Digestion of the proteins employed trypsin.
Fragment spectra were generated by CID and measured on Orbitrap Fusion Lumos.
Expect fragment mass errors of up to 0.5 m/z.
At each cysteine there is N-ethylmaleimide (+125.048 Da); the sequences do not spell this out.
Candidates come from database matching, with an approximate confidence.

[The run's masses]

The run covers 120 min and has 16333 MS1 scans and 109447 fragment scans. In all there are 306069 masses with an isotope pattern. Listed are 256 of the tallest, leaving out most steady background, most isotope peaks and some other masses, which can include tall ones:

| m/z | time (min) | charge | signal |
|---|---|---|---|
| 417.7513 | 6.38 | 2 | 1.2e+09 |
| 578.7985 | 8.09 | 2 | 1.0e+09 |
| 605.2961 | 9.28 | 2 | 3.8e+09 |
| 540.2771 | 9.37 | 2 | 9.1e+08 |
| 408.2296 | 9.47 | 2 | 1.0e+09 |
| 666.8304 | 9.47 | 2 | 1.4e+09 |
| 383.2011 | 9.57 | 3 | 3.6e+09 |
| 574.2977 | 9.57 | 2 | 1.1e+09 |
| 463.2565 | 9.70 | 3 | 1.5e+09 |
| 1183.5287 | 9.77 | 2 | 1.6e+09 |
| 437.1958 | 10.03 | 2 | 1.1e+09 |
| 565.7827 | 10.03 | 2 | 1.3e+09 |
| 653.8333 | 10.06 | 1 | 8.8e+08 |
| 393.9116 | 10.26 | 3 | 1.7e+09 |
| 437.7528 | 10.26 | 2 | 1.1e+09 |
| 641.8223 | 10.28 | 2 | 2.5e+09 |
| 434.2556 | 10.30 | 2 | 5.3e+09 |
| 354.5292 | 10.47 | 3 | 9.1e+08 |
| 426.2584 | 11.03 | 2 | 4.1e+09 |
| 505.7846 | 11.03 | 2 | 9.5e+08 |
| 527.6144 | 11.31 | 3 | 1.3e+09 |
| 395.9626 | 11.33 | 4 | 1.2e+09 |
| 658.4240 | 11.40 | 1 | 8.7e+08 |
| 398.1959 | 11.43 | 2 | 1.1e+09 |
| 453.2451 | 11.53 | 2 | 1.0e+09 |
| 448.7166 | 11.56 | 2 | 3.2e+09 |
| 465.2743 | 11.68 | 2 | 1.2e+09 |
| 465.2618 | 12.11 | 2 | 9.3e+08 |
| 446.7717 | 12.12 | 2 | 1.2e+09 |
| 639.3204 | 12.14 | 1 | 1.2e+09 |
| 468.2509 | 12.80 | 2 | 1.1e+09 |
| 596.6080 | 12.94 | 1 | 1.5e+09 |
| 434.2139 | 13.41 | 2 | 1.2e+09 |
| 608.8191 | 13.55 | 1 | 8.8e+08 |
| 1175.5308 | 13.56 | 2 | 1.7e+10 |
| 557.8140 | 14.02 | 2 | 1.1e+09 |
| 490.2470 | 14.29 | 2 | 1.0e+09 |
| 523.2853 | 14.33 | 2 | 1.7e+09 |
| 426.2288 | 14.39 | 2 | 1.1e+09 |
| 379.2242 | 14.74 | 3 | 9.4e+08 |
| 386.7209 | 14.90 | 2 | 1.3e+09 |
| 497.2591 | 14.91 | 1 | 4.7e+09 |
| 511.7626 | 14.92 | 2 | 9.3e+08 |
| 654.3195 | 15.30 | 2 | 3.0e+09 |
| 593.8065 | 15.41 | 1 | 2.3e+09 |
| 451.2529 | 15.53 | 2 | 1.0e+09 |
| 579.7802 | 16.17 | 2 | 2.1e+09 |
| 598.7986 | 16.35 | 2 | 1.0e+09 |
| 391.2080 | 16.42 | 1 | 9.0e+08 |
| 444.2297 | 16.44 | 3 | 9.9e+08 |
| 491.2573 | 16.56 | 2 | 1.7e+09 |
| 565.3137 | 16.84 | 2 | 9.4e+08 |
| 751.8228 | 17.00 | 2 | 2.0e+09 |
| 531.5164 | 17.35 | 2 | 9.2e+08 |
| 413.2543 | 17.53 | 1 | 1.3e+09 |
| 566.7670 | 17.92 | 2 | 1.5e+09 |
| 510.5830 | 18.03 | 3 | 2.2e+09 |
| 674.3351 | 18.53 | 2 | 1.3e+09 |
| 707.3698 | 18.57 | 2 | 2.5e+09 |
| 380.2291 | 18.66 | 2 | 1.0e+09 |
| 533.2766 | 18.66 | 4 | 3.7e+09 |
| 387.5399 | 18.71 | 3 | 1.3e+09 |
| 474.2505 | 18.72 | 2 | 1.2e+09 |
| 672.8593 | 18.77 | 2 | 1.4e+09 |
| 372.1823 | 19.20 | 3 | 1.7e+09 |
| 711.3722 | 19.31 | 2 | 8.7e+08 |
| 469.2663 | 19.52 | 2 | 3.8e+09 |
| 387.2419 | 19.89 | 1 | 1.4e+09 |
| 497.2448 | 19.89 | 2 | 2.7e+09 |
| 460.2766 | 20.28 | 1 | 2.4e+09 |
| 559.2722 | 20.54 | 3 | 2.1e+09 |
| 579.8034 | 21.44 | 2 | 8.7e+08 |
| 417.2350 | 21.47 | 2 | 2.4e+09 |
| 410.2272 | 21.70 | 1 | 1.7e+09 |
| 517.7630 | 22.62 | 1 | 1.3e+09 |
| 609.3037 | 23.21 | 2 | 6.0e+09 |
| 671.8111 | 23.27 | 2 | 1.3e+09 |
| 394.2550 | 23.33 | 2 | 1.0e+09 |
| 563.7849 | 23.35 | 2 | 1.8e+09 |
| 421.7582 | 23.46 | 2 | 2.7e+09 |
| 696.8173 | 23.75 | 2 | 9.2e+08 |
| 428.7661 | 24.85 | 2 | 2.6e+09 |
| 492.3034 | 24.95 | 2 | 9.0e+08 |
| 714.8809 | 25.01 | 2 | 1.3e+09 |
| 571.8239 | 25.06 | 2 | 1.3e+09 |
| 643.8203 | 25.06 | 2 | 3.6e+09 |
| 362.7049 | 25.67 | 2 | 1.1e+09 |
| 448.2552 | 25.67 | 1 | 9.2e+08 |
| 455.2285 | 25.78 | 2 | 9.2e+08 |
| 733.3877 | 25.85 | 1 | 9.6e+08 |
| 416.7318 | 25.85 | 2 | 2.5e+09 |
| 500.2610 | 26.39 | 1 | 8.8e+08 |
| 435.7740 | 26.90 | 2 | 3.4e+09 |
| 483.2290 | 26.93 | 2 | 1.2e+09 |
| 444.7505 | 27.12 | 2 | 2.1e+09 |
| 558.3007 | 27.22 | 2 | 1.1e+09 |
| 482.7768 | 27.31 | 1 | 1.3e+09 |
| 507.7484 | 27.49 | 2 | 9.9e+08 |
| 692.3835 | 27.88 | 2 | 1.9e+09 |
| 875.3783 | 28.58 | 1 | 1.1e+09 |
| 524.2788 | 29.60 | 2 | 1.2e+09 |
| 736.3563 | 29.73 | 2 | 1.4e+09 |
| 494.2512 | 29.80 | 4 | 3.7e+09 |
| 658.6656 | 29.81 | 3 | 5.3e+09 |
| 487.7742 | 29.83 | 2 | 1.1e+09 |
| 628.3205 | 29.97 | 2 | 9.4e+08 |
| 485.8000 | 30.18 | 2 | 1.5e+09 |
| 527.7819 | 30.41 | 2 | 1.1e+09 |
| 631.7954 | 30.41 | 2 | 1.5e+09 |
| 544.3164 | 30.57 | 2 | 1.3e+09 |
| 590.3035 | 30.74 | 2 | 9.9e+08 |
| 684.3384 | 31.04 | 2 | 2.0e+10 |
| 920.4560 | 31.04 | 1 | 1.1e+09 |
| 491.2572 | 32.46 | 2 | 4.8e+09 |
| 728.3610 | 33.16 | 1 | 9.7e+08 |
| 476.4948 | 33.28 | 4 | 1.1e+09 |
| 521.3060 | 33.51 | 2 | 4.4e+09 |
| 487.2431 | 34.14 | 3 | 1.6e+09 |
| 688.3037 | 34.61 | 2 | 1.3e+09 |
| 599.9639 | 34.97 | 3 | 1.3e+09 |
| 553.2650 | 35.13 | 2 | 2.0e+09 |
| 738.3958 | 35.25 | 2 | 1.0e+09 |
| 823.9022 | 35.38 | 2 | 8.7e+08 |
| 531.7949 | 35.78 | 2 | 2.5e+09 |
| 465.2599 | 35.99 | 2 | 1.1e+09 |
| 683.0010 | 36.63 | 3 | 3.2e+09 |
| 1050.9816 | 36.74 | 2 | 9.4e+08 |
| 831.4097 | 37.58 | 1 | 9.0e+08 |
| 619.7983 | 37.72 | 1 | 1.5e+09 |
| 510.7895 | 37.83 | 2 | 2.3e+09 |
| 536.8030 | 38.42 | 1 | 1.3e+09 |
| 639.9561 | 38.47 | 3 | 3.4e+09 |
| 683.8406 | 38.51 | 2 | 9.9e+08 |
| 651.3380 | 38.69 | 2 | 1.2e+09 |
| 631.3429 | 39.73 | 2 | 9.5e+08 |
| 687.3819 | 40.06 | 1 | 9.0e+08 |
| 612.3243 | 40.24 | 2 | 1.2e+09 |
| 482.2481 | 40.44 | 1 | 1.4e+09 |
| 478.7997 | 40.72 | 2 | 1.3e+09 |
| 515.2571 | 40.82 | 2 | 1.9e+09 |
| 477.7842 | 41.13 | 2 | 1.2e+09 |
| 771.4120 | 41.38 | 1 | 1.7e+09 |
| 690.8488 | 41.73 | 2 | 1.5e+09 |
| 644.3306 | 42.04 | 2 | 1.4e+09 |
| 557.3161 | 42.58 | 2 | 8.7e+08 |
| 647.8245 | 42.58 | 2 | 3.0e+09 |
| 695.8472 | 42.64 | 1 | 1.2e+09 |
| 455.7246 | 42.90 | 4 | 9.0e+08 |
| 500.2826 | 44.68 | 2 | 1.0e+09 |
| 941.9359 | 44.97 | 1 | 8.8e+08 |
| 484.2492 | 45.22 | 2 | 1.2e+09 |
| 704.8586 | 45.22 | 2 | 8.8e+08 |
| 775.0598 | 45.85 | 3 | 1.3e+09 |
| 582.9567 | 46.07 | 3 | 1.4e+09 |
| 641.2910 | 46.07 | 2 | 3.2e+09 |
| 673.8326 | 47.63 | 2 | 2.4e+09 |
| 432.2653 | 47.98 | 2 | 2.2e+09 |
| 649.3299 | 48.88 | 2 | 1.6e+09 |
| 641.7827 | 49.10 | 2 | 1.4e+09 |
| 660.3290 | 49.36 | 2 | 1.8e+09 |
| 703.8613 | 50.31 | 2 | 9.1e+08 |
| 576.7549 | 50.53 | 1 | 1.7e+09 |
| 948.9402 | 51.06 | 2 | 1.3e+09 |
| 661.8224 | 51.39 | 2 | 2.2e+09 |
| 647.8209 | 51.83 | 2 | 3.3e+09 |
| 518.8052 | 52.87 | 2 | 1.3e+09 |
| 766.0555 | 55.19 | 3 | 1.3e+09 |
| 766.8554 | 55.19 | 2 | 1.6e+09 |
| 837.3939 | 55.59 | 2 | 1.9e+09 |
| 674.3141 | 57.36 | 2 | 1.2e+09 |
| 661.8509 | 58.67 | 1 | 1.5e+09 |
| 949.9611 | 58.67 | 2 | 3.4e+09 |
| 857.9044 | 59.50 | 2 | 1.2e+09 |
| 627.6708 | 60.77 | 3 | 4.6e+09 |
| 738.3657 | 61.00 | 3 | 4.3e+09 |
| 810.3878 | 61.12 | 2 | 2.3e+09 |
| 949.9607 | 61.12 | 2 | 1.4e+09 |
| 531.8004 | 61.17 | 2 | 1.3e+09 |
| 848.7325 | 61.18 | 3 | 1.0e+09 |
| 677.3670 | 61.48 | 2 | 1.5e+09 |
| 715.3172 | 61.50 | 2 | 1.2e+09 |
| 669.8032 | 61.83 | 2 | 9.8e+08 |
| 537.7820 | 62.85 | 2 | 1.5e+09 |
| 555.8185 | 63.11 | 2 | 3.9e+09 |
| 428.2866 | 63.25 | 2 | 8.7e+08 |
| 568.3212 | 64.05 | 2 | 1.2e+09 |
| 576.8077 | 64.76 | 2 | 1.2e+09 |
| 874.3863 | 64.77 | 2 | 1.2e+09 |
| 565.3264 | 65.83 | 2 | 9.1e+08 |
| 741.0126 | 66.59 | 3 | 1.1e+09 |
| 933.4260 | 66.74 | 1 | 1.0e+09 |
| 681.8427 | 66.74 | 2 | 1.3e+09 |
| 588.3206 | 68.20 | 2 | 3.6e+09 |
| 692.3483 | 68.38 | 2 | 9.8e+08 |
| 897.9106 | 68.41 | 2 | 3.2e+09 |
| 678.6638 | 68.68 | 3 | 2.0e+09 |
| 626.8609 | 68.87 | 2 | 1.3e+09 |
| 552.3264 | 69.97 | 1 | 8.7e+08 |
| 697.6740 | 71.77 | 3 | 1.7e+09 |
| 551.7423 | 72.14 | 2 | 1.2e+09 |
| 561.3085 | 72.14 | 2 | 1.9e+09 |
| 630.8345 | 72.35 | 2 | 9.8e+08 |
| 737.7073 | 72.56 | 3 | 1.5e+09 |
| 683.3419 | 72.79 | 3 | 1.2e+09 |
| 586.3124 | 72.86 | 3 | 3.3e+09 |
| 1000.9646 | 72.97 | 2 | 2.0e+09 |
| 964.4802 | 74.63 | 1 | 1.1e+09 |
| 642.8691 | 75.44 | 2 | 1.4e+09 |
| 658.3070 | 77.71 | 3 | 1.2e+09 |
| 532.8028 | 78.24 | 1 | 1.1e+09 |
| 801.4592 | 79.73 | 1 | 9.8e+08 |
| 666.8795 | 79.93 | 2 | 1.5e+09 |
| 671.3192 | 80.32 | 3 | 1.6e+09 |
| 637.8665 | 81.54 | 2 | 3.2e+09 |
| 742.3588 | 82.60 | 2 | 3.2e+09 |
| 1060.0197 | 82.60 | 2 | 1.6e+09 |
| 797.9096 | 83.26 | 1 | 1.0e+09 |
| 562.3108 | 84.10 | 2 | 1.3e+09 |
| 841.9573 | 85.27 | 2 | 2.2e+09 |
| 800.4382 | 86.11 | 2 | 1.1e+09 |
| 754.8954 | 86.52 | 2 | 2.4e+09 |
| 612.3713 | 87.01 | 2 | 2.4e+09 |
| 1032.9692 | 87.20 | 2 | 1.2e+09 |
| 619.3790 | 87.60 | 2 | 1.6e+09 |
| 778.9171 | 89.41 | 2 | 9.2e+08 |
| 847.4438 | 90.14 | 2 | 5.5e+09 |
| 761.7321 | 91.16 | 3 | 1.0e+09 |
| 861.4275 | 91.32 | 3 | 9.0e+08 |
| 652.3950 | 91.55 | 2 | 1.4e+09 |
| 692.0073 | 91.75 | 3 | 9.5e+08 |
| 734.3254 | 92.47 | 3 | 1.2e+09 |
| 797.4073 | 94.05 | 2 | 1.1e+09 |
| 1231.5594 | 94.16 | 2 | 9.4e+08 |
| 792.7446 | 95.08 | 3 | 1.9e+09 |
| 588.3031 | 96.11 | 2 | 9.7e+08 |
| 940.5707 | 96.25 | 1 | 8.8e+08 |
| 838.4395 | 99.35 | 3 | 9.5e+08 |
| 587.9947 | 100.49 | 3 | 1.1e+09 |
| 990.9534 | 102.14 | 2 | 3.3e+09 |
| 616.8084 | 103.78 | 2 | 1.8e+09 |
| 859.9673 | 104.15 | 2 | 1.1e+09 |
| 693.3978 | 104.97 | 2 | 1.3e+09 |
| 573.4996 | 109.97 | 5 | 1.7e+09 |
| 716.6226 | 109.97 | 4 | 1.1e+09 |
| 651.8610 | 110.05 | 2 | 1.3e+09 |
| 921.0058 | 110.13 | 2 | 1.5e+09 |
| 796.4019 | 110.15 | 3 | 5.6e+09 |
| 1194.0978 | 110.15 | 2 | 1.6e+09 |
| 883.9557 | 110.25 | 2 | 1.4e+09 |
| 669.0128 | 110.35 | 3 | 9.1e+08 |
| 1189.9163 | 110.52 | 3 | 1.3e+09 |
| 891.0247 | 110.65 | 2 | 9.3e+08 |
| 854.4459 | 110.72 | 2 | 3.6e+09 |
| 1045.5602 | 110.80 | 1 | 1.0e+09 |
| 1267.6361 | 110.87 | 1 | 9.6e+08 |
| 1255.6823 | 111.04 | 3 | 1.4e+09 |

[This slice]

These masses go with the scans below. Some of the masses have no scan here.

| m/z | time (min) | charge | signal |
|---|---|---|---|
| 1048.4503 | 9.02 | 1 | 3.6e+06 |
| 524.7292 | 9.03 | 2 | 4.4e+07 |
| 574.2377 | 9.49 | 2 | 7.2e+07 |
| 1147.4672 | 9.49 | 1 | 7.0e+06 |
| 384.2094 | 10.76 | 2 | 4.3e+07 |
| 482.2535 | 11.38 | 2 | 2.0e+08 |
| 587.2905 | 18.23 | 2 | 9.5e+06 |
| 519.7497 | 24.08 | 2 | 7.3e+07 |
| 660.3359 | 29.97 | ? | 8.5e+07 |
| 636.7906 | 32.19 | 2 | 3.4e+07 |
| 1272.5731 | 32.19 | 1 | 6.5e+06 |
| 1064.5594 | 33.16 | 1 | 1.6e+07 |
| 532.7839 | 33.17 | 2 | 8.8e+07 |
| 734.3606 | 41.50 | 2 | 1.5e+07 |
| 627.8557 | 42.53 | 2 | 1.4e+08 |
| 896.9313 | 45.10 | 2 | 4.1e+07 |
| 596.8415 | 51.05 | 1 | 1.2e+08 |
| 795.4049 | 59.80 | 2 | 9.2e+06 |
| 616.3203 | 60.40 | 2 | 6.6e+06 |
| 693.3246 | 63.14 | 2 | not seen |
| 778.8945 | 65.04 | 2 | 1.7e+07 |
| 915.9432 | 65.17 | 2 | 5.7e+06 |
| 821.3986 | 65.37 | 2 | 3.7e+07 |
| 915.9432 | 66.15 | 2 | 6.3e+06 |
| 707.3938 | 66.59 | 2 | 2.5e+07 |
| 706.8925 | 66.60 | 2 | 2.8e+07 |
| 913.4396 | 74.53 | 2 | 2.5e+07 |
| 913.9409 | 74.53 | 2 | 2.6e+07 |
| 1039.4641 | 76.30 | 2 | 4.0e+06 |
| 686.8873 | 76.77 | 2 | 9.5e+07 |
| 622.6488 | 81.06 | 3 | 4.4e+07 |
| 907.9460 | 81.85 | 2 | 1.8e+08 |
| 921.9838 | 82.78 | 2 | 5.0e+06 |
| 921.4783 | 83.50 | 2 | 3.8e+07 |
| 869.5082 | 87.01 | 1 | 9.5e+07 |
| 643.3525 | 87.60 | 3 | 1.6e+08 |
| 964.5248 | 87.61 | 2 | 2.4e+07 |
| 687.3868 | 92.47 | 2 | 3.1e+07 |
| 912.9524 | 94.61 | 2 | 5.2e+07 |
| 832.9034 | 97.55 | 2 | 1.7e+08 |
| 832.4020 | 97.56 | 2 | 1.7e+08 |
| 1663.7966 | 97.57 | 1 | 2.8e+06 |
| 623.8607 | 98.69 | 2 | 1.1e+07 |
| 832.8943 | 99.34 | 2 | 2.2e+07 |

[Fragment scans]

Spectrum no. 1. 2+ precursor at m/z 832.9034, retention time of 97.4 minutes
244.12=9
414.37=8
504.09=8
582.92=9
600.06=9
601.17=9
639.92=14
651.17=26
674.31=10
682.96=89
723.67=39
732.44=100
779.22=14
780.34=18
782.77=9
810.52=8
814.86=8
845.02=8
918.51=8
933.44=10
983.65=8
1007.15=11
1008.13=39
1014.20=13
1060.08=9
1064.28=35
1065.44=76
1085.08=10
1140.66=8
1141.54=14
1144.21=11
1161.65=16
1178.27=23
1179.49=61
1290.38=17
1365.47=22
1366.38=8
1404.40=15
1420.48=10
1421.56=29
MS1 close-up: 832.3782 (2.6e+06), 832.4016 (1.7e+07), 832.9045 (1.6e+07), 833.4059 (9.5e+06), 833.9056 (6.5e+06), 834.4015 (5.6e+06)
Peaks accounted for:
244.12 y2 +PK
504.09 y4 +EM
651.17 y5 +F
779.22 y7 +GA
1007.15 y9 +PM
1064.28 y10 +G
1179.49 y11 +N[Deamidated]
1365.47 y12 +W
682.96 y12^2+
732.44 y13^2+ +V
782.77 y14^2+ +V
1014.20 b10
1161.65 b11 +F
1290.38 b12 +E
1421.56 b13 +M
674.31 y12-18^2+
723.67 y13-18^2+
1404.40 b13-17
1366.38 y12 isotope
Matches:
1) TVVWN[Deamidated]GPMGAFEMPK: 75%
2) TVVWNGPMGAFEMPK with an M+1 precursor: 10%

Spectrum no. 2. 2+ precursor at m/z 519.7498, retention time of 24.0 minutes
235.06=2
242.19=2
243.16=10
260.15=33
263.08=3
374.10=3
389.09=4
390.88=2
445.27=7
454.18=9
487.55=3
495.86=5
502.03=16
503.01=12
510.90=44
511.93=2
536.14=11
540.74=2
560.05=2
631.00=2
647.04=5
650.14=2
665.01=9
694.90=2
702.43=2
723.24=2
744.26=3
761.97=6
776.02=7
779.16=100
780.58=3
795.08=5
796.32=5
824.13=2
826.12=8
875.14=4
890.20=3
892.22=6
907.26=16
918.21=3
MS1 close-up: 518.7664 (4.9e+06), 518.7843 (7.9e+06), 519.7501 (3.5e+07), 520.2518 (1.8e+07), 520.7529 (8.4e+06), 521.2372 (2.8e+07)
Peaks accounted for:
260.15 y2 +IK
389.09 y3 +E
536.14 y4 +F
665.01 y5 +E
907.26 y7 +QN
454.18 y7^2+
374.10 b3 +MQN
650.14 b5 +EF
892.22 b7 +EI
890.20 y7-17
875.14 b7-17
779.16 y6 or b6
510.90 precursor-18^2+
Matches:
1) MQNEFEIK: 99%

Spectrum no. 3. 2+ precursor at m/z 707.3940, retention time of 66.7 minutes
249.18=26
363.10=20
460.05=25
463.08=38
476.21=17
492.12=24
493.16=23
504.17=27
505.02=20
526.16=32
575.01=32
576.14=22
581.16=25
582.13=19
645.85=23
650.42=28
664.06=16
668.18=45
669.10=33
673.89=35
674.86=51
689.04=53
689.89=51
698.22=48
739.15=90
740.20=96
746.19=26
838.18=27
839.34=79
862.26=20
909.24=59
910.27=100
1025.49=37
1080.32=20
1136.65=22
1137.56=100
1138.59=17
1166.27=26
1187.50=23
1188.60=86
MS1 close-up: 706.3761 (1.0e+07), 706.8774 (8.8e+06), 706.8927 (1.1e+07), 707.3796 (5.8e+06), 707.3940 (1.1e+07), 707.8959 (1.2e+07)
Peaks accounted for:
581.16 y5
668.18 y6 +S
739.15 y7 +A
838.18 y8 +V
909.24 y9 +A
1136.65 y12 +GGL
650.42 y13^2+ +Y
504.17 b5
575.01 b6 +A
249.18 a2
363.10 a4
476.21 a5
Matches:
1) IYGGLAVASYGITK with an M+1 precursor: 99%

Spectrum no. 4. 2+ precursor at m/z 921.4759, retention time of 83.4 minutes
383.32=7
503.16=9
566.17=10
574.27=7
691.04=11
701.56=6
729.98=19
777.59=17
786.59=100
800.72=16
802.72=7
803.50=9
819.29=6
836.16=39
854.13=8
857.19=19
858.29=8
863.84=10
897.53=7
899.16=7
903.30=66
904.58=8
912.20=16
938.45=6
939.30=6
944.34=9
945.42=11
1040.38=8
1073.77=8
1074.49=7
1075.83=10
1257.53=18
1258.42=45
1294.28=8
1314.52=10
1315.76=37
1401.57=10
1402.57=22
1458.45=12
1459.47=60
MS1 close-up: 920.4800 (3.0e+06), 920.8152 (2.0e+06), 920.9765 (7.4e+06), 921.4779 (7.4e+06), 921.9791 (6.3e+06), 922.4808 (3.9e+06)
Peaks accounted for:
503.16 y5
574.27 y6 +A
903.30 y8 +TC
1257.53 y12
1314.52 y13 +G
1401.57 y14 +S
701.56 y14^2+
1458.45 y15 +G
729.98 y15^2+
786.59 y16^2+ +I
836.16 y17^2+ +V
383.32 b4
938.45 b11
566.17 b7-18
912.20 precursor-18^2+
Matches:
1) VAVIGSGPSGLTCAGDLAK with an M+1 precursor: 99%

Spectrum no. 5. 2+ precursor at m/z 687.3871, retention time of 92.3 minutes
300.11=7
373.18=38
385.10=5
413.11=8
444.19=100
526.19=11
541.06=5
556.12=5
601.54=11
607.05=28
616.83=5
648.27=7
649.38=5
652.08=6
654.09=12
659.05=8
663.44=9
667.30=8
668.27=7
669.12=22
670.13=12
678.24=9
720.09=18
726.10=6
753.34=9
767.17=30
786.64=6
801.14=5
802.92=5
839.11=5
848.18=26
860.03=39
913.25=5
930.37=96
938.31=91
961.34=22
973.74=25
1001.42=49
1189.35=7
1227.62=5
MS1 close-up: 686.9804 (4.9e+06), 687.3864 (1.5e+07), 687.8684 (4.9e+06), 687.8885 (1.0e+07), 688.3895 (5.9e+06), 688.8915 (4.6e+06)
Peaks accounted for:
373.18 y3 +PEK
444.19 y4 +A
607.05 y5 +Y
720.09 y6 +I
848.18 y7 +Q
961.34 y8 +L
1189.35 y10 +DI
300.11 b3 +ALD
413.11 b4 +I
526.19 b5 +L
654.09 b6 +Q
767.17 b7 +I
930.37 b8 +Y
1001.42 b9 +A
1227.62 b11 +PE
913.25 b8-17
385.10 a4
678.24 precursor-18^2+
Matches:
1) ALDILQIYAPEK: 99%

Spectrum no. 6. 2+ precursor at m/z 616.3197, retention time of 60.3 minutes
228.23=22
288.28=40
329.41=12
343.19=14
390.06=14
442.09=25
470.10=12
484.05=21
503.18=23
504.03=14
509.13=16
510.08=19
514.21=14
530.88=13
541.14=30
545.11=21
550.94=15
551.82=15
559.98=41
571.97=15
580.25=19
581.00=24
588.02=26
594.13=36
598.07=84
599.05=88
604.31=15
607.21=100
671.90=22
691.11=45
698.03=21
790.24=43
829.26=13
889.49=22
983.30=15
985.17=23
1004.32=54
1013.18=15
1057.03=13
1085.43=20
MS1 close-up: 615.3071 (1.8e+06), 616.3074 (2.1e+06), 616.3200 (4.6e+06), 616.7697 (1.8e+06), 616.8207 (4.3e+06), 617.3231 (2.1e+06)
Peaks accounted for:
390.06 y3 +ENK
503.18 y4 +L
559.98 y5 +G
691.11 y6 +M
790.24 y7 +V
889.49 y8 +V
1004.32 y9 +D
228.23 b2 +NL
343.19 b3 +D
442.09 b4 +V
541.14 b5 +V
1085.43 b10
607.21 precursor-18^2+
Matches:
1) NLDVVMGLENK: 99%

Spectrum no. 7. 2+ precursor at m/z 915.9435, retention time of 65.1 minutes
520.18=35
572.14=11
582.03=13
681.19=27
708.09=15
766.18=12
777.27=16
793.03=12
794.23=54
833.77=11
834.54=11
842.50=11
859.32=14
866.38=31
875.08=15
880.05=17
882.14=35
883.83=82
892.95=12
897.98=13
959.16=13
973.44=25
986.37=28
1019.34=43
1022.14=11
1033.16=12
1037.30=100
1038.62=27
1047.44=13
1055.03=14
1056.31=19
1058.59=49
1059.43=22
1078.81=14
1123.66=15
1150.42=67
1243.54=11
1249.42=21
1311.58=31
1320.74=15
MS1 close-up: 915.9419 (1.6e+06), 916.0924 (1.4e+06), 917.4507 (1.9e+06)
Peaks accounted for:
520.18 y4
708.09 y6 +GM
1037.30 y9 +PMT
1150.42 y10 +L
1249.42 y11 +V
1320.74 y12 +A
866.38 y16^2+
582.03 b6
681.19 b7 +V
794.23 b8 +L
1123.66 b11 +PMT
1311.58 b13 +GM
777.27 b8-17
Matches:
1) VPEGQAVLPMTGMPEM[Oxidation]K: 99%

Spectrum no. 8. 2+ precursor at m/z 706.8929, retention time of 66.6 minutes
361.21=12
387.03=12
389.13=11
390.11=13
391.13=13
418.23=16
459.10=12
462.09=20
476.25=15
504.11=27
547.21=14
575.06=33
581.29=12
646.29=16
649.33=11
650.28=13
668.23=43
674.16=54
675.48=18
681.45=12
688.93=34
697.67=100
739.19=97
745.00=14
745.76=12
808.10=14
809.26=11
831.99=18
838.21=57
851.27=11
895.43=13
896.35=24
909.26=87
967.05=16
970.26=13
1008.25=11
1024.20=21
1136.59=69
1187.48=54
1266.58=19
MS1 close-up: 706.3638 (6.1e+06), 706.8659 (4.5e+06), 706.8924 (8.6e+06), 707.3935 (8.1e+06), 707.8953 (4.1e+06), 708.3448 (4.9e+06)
Peaks accounted for:
418.23 y4
581.29 y5 +Y
668.23 y6 +S
739.19 y7 +A
838.21 y8 +V
909.26 y9 +A
1136.59 y12 +GGL
391.13 b4
504.11 b5 +L
575.06 b6 +A
674.16 b7 +V
745.00 b8 +A
1266.58 b13
547.21 a6
361.21 y3 or y7-18^2+
650.28 y13^2+ or y6-18
697.67 precursor-18^2+
Matches:
1) IYGGLAVASYGITK: 99%

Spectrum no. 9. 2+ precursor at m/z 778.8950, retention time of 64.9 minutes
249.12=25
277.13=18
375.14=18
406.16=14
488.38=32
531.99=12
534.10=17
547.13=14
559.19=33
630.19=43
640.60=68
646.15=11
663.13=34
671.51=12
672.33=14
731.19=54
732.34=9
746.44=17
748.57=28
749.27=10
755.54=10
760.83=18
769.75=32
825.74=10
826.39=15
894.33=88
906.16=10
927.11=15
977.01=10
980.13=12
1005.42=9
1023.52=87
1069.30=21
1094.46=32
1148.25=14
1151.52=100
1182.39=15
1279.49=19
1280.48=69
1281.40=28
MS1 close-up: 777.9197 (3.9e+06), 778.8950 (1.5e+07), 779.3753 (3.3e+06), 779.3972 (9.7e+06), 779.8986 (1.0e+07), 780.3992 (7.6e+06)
Peaks accounted for:
375.14 y3 +VEK
488.38 y4 +L
559.19 y5 +A
630.19 y6 +A
731.19 y7 +T
894.33 y8 +Y
1023.52 y9 +E
1094.46 y10 +A
1151.52 y11 +G
1280.48 y12 +E
640.60 y12^2+
277.13 b2 +YL
406.16 b3 +E
534.10 b5 +GA
663.13 b6 +E
826.39 b7 +Y
927.11 b8 +T
1069.30 b10 +AA
1182.39 b11 +L
1005.42 y9-18
249.12 a2
769.75 precursor-18^2+
732.34 y7 isotope
Matches:
1) YLEGAEYTAALVEK: 99%

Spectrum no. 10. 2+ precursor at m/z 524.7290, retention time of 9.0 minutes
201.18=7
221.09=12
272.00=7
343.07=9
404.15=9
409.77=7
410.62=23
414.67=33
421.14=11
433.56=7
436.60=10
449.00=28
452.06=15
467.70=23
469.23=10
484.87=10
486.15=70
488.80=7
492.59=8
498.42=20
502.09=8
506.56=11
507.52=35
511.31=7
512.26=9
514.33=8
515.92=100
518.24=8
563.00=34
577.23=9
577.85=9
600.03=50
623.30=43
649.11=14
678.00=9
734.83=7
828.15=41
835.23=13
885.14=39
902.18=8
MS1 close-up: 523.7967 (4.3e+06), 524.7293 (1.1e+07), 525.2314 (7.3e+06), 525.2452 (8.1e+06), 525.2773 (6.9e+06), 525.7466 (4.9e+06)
Peaks accounted for:
486.15 y4
600.03 y5 +N
828.15 y6 +C
414.67 y6^2+
885.14 y7 +G
221.09 b2 +YG
449.00 b3 +C
563.00 b4 +N
902.18 b7 +PNQ
421.14 a3
515.92 precursor-18^2+
Matches:
1) YGCNPNQK: 99%

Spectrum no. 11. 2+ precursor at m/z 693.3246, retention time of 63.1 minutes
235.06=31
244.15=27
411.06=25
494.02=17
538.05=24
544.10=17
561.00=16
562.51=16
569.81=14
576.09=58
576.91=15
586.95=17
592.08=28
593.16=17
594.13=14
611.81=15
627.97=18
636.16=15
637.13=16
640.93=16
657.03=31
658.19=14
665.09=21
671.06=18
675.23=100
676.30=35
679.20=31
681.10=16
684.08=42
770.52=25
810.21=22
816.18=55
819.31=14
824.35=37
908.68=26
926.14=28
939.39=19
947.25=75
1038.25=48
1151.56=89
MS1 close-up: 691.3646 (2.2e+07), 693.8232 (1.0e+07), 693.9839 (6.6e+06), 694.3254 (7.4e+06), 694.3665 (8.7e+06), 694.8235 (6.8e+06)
Peaks accounted for:
816.18 y7
947.25 y8 +M
1151.56 y10 +GF
576.09 y10^2+
611.81 y11^2+ +A
235.06 b2 +YA
411.06 a4
684.08 precursor-18^2+
Matches:
1) YAGFMDNPLETK: 90%

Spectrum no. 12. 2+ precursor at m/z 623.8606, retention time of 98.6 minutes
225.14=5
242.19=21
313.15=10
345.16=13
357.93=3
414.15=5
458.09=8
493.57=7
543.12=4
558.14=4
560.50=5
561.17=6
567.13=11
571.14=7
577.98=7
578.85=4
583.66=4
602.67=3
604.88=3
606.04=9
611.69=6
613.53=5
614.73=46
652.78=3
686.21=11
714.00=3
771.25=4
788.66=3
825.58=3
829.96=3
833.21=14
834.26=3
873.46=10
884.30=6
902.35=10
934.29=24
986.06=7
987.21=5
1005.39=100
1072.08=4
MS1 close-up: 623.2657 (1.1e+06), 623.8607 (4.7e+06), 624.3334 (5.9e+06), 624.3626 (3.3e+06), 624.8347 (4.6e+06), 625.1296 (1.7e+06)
Peaks accounted for:
345.16 y3 +GIR
458.09 y4 +L
571.14 y5 +L
686.21 y6 +D
833.21 y7 +F
934.29 y8 +T
1005.39 y9 +A
567.13 y10^2+ +Q
242.19 b2 +LQ
313.15 b3 +A
414.15 b4 +T
561.17 b5 +F
902.35 b8 +DLL
225.14 b2-17
543.12 b5-18
771.25 b7-18
884.30 b8-18
614.73 precursor-18^2+
834.26 y7 isotope
Matches:
1) LQATFDLLGIR: 99%

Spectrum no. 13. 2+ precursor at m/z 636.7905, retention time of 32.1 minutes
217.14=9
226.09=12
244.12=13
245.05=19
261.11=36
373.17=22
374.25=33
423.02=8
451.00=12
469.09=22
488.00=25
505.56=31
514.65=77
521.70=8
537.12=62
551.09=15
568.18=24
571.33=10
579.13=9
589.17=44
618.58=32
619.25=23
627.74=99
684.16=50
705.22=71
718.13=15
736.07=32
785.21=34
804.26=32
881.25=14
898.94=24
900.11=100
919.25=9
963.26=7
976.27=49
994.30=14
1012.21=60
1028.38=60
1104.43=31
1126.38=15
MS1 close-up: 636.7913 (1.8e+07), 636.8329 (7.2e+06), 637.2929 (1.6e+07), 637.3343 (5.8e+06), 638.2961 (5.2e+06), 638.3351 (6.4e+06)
Peaks accounted for:
261.11 y2 +NK
374.25 y3 +I
537.12 y4 +Y
684.16 y5 +F
785.21 y6 +T
900.11 y7 +D
451.00 y7^2+
1028.38 y8 +Q
514.65 y8^2+
579.13 y9^2+ +E
245.05 b2 +DE
373.17 b3 +Q
488.00 b4 +D
589.17 b5 +T
736.07 b6 +F
898.94 b7 +Y
1012.21 b8 +I
1126.38 b9 +N
718.13 b6-18
881.25 b7-18
994.30 b8-18
217.14 a2
627.74 precursor-18^2+
Matches:
1) DEQDTFYINK: 99%

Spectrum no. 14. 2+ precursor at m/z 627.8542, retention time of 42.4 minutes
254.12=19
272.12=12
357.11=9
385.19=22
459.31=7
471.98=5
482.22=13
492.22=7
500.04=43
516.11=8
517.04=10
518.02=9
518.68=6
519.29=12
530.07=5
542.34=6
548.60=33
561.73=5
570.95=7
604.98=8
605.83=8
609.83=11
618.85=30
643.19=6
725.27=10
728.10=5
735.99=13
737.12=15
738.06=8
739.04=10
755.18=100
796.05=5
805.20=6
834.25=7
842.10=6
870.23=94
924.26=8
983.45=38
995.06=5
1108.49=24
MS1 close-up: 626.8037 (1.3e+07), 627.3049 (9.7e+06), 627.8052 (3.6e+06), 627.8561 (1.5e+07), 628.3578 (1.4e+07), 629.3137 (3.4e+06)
Peaks accounted for:
459.31 y4
530.07 y5 +A
755.18 y7 +PQ
870.23 y8 +D
983.45 y9 +L
492.22 y9^2+
548.60 y10^2+ +I
272.12 b3 +ASI
385.19 b4 +L
500.04 b5 +D
725.27 b7 +PQ
924.26 b9 +AQ
1108.49 b11 +AI
254.12 b3-18
482.22 b5-18
357.11 a4
471.98 a5
618.85 precursor-18^2+
Matches:
1) ASILDPQAQAIK: 99%

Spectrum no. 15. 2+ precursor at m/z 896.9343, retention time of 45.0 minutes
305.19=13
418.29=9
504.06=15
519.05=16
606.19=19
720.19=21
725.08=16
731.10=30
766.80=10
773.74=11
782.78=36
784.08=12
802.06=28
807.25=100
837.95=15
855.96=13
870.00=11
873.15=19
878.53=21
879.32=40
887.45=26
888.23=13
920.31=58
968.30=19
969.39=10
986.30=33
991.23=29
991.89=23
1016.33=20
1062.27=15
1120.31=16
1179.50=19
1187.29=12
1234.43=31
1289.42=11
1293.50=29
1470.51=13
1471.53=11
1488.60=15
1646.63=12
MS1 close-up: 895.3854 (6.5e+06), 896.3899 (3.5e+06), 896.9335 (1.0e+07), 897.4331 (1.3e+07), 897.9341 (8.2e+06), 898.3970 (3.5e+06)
Peaks accounted for:
504.06 y4
731.10 y6 +NI
887.45 y8 +GV
1016.33 y9 +E
1179.50 y10 +Y
1293.50 y11 +N
1062.27 b10
1289.42 b12 +NI
1646.63 b15 +NEN
Matches:
1) VTGEINYEGVNINENK: 90%

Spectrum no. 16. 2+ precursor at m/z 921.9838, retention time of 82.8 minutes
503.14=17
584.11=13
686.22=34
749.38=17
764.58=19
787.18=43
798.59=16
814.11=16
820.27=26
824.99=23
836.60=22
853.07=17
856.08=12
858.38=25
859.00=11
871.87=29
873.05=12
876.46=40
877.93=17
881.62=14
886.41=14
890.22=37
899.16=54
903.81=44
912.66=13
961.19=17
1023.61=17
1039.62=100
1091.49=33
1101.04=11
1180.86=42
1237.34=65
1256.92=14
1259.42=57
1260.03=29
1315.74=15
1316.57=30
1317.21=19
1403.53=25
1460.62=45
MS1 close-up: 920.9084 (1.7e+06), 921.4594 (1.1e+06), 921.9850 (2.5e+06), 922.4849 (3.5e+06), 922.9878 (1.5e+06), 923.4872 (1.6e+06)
Peaks accounted for:
503.14 y5
871.87 y18^2+
1039.62 b12
886.41 y8-17
Matches:
1) VAVIGSGPSGLTCAGDLAK with an M+2 precursor: 25%

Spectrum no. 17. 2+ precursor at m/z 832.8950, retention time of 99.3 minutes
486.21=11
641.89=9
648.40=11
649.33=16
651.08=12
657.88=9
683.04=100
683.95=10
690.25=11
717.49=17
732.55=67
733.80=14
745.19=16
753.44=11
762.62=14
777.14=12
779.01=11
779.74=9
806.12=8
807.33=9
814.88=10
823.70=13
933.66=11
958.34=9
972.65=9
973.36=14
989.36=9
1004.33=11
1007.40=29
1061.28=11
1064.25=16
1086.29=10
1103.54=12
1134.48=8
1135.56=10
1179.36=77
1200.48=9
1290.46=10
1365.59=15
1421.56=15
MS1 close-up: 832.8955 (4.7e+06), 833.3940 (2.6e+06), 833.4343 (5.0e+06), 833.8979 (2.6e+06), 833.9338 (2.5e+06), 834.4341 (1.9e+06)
Peaks accounted for:
651.08 y5
1007.40 y9
1064.25 y10 +G
1179.36 y11 +N[Deamidated]
1365.59 y12 +W
683.04 y12^2+
732.55 y13^2+ +V
486.21 b4
1290.46 b12
1421.56 b13 +M
989.36 y9-18
823.70 precursor-18^2+
Matches:
1) TVVWN[Deamidated]GPMGAFEMPK: 99%

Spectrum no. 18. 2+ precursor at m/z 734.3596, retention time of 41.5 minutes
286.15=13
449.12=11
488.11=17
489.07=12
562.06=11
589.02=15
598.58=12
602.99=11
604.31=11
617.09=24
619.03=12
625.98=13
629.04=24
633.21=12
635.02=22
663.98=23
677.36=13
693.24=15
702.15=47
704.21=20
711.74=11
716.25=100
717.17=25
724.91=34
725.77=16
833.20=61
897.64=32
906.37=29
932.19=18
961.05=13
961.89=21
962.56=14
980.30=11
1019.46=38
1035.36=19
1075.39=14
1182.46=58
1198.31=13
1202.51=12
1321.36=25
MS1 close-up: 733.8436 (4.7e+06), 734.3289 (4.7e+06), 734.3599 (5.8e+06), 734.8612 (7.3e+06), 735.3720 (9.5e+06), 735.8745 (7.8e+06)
Peaks accounted for:
488.11 y5
589.02 y6 +T
704.21 y7 +D
833.20 y8 +E
932.19 y9 +V
1019.46 y10 +S
1182.46 y11 +Y
449.12 b3 +VWY
635.02 b5 +SV
980.30 b8 +EDT
1321.36 b12
617.09 b5-18
286.15 b2 or y6-18^2+
724.91 precursor-18^2+
Matches:
1) VWYSVEDTGQGVK: 99%

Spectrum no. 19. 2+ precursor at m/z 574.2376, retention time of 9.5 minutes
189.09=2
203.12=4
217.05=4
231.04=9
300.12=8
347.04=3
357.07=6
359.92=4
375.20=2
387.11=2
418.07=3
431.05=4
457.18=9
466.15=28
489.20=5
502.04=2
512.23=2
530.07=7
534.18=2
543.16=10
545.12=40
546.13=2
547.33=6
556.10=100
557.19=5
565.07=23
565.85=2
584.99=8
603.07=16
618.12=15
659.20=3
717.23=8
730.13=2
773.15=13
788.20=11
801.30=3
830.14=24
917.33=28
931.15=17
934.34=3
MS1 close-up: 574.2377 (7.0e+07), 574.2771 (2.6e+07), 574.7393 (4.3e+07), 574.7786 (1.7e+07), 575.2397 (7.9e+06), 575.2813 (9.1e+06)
Peaks accounted for:
545.12 y5
773.15 y6 +C
830.14 y7 +G
931.15 y8 +T
466.15 y8^2+
217.05 b2 +DT
603.07 b5 +TGC
431.05 y4-17
457.18 y8-18^2+
300.12 b3-18
357.07 b4-18
584.99 b5-18
347.04 a4
565.07 precursor-18^2+
546.13 y5 isotope
Matches:
1) DTTGCPSGER: 85%

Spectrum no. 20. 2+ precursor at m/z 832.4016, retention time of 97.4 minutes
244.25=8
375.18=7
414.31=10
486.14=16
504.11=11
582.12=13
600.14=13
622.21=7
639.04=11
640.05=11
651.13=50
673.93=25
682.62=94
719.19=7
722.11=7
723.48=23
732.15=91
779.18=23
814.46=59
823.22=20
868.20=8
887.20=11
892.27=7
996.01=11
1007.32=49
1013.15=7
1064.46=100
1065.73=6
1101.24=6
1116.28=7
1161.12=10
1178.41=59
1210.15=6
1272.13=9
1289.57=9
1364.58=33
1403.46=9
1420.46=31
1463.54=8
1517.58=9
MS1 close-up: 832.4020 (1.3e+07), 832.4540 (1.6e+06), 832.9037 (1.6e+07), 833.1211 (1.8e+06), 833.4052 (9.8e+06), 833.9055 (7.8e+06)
Relative to scan 17, this peptide measures about 0.99 Da lighter. Shared peaks include scan 17's b4, y5, y9, y10, y12^2+ and y13^2+.
Peaks accounted for:
375.18 y3 +MPK
504.11 y4 +E
651.13 y5 +F
722.11 y6 +A
779.18 y7 +G
1007.32 y9 +PM
1064.46 y10 +G
1178.41 y11 +N
1364.58 y12 +W
682.62 y12^2+
1463.54 y13 +V
732.15 y13^2+
486.14 b4
600.14 b5 +N
1289.57 b12
1420.46 b13 +M
1517.58 b14 +P
892.27 y8-18
673.93 y12-18^2+
723.48 y13-18^2+
582.12 b5-18
640.05 b6-17
868.20 b8-17
1403.46 b13-17
823.22 precursor-18^2+
Matches:
1) TVVWNGPMGAFEMPK: 99%

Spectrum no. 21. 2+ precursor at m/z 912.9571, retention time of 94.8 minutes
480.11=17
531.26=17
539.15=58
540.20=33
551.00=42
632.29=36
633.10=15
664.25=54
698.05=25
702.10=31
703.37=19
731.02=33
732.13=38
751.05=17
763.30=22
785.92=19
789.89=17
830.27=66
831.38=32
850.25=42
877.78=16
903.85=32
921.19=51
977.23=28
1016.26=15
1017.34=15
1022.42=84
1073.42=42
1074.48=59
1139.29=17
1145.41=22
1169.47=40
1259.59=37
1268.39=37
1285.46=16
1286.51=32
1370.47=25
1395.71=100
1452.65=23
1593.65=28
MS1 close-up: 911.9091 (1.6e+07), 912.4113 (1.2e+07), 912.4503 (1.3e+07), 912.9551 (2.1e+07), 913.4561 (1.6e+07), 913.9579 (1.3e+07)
Peaks accounted for:
480.11 y4
551.00 y5 +A
664.25 y6 +L
763.30 y7 +V
850.25 y8 +S
921.19 y9 +A
1022.42 y10 +T
1169.47 y11 +F
1395.71 y13 +PE
698.05 y13^2+
789.89 y15-18^2+
903.85 precursor-18^2+
Matches:
1) LDSNPEFTASVLAAYAR: 99%

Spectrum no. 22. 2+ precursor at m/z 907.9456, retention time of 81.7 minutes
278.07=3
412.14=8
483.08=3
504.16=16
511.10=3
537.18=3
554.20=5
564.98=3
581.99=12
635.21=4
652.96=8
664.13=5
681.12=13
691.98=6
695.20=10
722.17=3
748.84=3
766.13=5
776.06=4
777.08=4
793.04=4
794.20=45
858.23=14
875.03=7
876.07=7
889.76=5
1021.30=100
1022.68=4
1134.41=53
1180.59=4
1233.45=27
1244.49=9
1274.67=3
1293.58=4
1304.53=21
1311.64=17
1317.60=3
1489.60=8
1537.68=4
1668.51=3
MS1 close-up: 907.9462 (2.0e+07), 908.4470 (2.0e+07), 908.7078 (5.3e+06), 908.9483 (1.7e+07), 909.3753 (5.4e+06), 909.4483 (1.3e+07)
Relative to scan 7, the neutral mass is about 16.00 Da lighter. Recurring here: scan 7's b6, b7, b8 and b13. Shifted by that mass: that scan's y4 to 504.16, y6 to 691.98, y9 to 1021.30, y10 to 1134.41, y11 to 1233.45.
Peaks accounted for:
278.07 y2 +MK
504.16 y4 +PE
635.21 y5 +M
691.98 y6 +G
793.04 y7 +T
1021.30 y9 +PM
1134.41 y10 +L
1233.45 y11 +V
1304.53 y12 +A
652.96 y12^2+
1489.60 y14 +GQ
858.23 y16^2+ +PE
511.10 b5
581.99 b6 +A
681.12 b7 +V
794.20 b8 +L
1180.59 b12
1311.64 b13 +M
1537.68 b15 +PE
1668.51 b16 +M
564.98 b6-17
664.13 b7-17
777.08 b8-17
1293.58 b13-18
483.08 a5
554.20 a6
Matches:
1) VPEGQAVLPMTGMPEMK: 99%

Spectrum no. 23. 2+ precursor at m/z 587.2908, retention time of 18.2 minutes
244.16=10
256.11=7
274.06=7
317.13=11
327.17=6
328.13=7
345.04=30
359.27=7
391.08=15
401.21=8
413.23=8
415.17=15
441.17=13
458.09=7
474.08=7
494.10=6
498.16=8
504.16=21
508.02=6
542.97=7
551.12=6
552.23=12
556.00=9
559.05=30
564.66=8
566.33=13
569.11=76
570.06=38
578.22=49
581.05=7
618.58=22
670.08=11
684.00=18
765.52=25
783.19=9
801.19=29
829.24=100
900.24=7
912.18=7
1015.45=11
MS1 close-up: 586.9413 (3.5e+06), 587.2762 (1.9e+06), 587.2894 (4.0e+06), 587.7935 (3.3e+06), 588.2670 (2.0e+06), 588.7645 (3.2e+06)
Peaks accounted for:
391.08 y3 +ESR
504.16 y4 +I
829.24 y7 +PEV
415.17 y7^2+
900.24 y8 +A
1015.45 y9 +D
559.05 y10^2+ +T
274.06 b3 +GTD
345.04 b4 +A
670.08 b7 +PEV
783.19 b8 +I
256.11 b3-18
327.17 b4-18
317.13 a4
578.22 precursor-18^2+
Matches:
1) GTDAPEVIESR: 99%

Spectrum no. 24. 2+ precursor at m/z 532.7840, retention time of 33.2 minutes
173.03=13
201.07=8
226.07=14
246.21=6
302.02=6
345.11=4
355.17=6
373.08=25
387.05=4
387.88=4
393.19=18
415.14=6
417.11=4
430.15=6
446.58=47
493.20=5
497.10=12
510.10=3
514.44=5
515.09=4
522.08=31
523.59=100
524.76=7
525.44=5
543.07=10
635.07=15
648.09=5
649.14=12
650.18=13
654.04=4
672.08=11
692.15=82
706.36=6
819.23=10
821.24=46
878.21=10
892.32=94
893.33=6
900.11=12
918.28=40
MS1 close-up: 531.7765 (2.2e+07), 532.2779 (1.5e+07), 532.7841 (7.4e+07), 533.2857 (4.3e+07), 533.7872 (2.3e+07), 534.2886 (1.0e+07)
Peaks accounted for:
246.21 y2 +VK
393.19 y3 +F
522.08 y4 +E
635.07 y5 +I
692.15 y6 +G
821.24 y7 +E
892.32 y8 +A
446.58 y8^2+
497.10 y9^2+ +T
173.03 b2 +AT
373.08 b4 +AE
430.15 b5 +G
543.07 b6 +I
672.08 b7 +E
819.23 b8 +F
918.28 b9 +V
226.07 b3-18
355.17 b4-18
654.04 b7-18
900.11 b9-18
345.11 a4
515.09 a6
523.59 precursor-18^2+
893.33 y8 isotope
Matches:
1) ATAEGIEFVK: 99%

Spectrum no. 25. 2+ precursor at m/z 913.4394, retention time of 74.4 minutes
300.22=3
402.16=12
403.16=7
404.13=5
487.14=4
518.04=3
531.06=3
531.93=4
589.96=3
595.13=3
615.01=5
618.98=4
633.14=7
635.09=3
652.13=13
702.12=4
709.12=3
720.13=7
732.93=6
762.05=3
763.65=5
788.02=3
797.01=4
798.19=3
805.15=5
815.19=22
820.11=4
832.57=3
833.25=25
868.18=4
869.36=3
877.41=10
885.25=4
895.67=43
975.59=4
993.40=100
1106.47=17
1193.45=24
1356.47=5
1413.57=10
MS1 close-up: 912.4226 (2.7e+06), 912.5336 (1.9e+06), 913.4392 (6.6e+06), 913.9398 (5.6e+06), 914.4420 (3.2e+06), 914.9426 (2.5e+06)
Peaks accounted for:
518.04 y4
618.98 y5 +T
993.40 y8 +PYN
1106.47 y9 +L
1193.45 y10 +S
1356.47 y11 +Y
1413.57 y12 +G
763.65 y13^2+ +L
300.22 b3 +GEL
633.14 b6 +LGY
720.13 b7 +S
833.25 b8 +L
615.01 b6-18
702.12 b7-18
815.19 b8-18
Matches:
1) GELLGYSLPYNTNNDR: 99%

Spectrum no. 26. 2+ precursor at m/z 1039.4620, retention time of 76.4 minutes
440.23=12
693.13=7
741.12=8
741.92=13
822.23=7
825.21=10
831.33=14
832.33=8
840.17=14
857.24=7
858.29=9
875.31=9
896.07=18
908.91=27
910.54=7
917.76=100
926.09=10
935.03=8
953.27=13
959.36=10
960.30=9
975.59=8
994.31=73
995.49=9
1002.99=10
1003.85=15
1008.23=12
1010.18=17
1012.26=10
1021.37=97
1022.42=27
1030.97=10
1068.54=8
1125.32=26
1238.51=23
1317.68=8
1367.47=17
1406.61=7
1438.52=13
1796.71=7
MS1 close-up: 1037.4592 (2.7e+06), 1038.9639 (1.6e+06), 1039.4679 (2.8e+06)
Peaks accounted for:
831.33 y6
959.36 y7 +Q
917.76 y15^2+
935.03 b8
440.23 b4-17
832.33 y6 isotope
Matches:
1) N[Deamidated]EPDTDFDLAQNQEWVR: 15%
2) NEPDTDFDLAQNQEWVR with an M+1 precursor: 10%
3) TSSTSQTFYDAYISYDTK: 5%
4) NEPDTDFDLAQ[Deamidated]NQEWVR: 5%

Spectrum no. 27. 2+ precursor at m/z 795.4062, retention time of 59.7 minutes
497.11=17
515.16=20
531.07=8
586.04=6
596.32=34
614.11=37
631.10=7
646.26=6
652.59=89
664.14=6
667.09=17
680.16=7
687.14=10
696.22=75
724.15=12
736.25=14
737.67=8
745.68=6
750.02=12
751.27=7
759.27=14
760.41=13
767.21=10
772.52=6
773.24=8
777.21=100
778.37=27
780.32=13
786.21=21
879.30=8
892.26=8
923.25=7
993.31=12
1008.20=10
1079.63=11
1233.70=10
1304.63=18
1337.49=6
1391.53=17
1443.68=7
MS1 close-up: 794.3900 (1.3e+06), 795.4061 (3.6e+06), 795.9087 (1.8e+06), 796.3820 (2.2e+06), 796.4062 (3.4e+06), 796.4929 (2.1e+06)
Peaks accounted for:
667.09 y5
780.32 y6 +I
879.30 y7 +V
1008.20 y8 +E
1079.63 y9 +A
1304.63 y11 +PQ
652.59 y11^2+
1391.53 y12 +S
696.22 y12^2+
745.68 y13^2+ +V
923.25 b9
1443.68 b13
786.21 precursor-18^2+
Matches:
1) VVSPQAEVIFEDEK: 99%

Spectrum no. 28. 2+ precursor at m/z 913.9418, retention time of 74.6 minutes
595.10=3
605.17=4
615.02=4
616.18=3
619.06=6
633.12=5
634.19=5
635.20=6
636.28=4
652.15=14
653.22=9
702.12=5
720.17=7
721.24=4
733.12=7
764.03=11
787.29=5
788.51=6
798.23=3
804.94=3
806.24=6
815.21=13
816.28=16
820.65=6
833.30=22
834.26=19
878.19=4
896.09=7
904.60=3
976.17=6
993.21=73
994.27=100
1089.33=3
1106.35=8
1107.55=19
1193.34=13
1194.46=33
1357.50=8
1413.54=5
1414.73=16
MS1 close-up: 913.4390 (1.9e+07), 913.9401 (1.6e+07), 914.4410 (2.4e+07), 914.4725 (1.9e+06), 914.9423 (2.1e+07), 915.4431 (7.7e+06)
Peaks accounted for:
619.06 y5
733.12 y6 +N
896.09 y7 +Y
993.21 y8 +P
1106.35 y9 +L
1193.34 y10 +S
1413.54 y12 +GY
764.03 y13^2+ +L
633.12 b6
720.17 b7 +S
833.30 b8 +L
878.19 y7-18
976.17 y8-17
1089.33 y9-17
615.02 b6-18
702.12 b7-18
815.21 b8-18
816.28 b8-17
605.17 a6
721.24 b7 isotope
Matches:
1) GELLGYSLPYNTNNDR with an M+1 precursor: 99%

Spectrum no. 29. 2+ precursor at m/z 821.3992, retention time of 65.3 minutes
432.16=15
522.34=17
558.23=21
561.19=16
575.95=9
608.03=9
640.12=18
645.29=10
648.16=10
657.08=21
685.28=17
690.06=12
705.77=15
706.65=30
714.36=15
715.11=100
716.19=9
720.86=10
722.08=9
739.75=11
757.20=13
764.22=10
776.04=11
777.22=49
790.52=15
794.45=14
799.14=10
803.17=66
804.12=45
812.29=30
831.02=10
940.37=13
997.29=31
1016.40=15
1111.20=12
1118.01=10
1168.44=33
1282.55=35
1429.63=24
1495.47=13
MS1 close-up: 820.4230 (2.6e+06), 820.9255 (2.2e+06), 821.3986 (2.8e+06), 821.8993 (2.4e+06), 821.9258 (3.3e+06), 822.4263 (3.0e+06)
Peaks accounted for:
432.16 y3 +WVK
561.19 y4 +E
690.06 y5 +E
777.22 y6 +S
940.37 y7 +Y
997.29 y8 +G
1111.20 y9 +N
1168.44 y10 +G
1282.55 y11 +N
1429.63 y12 +F
715.11 y12^2+
645.29 b6
1495.47 b13
685.28 b7-17
812.29 precursor-18^2+
Matches:
1) IVFNGNGYSEEWVK: 99%

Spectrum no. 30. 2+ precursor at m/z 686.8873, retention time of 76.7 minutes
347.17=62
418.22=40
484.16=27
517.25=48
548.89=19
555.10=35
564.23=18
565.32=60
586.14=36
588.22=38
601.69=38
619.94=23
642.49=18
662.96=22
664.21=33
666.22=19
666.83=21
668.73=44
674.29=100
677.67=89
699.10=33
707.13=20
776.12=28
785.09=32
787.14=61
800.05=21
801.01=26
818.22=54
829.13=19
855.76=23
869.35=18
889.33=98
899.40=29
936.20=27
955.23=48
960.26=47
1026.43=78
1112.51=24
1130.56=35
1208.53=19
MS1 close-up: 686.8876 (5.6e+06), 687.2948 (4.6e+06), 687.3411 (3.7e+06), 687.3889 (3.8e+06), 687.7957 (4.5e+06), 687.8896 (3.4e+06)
Peaks accounted for:
347.17 y3 +SIK
418.22 y4 +A
517.25 y5 +V
588.22 y6 +A
818.22 y8 +ET
889.33 y9 +A
960.26 y10 +A
601.69 y12^2+ +EL
484.16 b5
555.10 b6 +A
785.09 b8 +ET
955.23 b10 +AV
1026.43 b11 +A
666.22 b7-18
1208.53 b13-18
677.67 precursor-18^2+
Matches:
1) GIELAAETAVASIK: 99%

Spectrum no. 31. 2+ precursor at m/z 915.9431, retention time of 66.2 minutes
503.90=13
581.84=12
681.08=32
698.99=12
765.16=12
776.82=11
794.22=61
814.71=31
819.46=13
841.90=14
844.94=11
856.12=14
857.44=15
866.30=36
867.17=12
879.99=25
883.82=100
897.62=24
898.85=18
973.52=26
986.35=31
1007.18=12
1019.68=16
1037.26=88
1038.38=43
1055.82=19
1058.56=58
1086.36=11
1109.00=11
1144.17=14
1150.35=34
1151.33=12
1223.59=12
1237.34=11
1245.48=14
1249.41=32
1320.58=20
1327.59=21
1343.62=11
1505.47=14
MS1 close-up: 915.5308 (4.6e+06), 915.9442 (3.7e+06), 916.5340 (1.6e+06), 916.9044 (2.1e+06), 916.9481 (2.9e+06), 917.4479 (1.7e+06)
The same precursor as scan 7. A modification may sit on another residue here, which would move the fragments between the two sites. Shared peaks include that scan's b7, b8, y9, y10, y11, y12 and y16^2+.
Peaks accounted for:
503.90 y4
1037.26 y9
1150.35 y10 +L
1249.41 y11 +V
1320.58 y12 +A
1505.47 y14 +GQ
866.30 y16^2+ +PE
681.08 b7
794.22 b8 +L
1327.59 b13
857.44 y16-18^2+
1151.33 y10 isotope
Matches:
1) VPEGQAVLPM[Oxidation]TGMPEMK: 60%
2) VPEGQAVLPMTGM[Oxidation]PEMK: 35%

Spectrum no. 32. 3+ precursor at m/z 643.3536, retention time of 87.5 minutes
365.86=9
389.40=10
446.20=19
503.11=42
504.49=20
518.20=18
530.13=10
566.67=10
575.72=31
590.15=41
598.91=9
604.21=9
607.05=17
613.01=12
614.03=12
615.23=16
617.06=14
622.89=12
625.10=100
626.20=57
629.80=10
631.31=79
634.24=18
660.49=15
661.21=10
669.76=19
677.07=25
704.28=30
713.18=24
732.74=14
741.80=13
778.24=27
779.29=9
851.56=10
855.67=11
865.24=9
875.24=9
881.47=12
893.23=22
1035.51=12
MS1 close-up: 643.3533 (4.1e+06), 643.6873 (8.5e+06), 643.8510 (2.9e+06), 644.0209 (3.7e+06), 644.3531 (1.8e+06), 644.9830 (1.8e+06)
Peaks accounted for:
446.20 y4
503.11 y5 +G
590.15 y6 +S
677.07 y7 +S
778.24 y8 +T
893.23 y9 +D
865.24 b8
1035.51 b10 +GI
518.20 b10^2+
669.76 b13^2+ +DTS
713.18 b14^2+ +S
741.80 b15^2+ +G
875.24 y9-18
704.28 b14-18^2+
732.74 b15-18^2+
566.67 b11-18^2+ or y12-18^2+
575.72 y12^2+ or b11^2+
779.29 y8 isotope
Matches:
1) TSILHLISGIDTSSGGTIR: 99%

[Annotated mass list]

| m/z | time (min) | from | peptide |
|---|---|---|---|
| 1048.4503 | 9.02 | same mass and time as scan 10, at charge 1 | YGCNPNQK |
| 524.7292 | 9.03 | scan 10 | YGCNPNQK |
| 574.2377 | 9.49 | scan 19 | DTTGCPSGER |
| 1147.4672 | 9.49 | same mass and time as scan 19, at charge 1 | DTTGCPSGER |
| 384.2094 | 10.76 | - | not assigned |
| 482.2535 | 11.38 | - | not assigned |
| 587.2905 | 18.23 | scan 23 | GTDAPEVIESR |
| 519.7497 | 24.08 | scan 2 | MQNEFEIK |
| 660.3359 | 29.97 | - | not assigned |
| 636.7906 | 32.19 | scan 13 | DEQDTFYINK |
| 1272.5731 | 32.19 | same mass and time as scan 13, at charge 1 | DEQDTFYINK |
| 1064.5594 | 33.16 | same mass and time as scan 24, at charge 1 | ATAEGIEFVK |
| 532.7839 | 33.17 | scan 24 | ATAEGIEFVK |
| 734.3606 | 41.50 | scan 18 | VWYSVEDTGQGVK |
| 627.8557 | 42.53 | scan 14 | ASILDPQAQAIK |
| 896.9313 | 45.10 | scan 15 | VTGEINYEGVNINENK |
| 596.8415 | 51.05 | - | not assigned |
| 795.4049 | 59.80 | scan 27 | VVSPQAEVIFEDEK |
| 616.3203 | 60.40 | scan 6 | NLDVVMGLENK |
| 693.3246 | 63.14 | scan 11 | YAGFMDNPLETK |
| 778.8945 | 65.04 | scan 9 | YLEGAEYTAALVEK |
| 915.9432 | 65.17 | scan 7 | VPEGQAVLPMTGMPEM[Oxidation]K |
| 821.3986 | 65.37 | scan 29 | IVFNGNGYSEEWVK |
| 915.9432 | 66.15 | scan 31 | VPEGQAVLPM[Oxidation]TGMPEMK (site uncertain) |
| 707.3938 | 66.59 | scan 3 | IYGGLAVASYGITK with an M+1 precursor |
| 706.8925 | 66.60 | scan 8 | IYGGLAVASYGITK |
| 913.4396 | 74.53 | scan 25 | GELLGYSLPYNTNNDR |
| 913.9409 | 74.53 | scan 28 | GELLGYSLPYNTNNDR with an M+1 precursor |
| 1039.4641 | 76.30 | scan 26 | N[Deamidated]EPDTDFDLAQNQEWVR (only a guess) |
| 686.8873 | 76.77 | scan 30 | GIELAAETAVASIK |
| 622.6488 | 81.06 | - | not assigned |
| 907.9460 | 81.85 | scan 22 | VPEGQAVLPMTGMPEMK |
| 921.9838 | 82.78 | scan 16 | VAVIGSGPSGLTCAGDLAK with an M+2 precursor (only a guess) |
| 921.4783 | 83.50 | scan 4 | VAVIGSGPSGLTCAGDLAK with an M+1 precursor |
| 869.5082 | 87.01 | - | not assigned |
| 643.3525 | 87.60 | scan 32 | TSILHLISGIDTSSGGTIR |
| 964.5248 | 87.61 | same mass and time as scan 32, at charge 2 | TSILHLISGIDTSSGGTIR |
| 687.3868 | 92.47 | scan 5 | ALDILQIYAPEK |
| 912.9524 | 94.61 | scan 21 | LDSNPEFTASVLAAYAR |
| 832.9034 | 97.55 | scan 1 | TVVWN[Deamidated]GPMGAFEMPK (uncertain) |
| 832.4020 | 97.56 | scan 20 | TVVWNGPMGAFEMPK |
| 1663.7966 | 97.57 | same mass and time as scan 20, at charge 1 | TVVWNGPMGAFEMPK |
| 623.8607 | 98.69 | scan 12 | LQATFDLLGIR |
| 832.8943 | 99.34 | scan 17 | TVVWN[Deamidated]GPMGAFEMPK |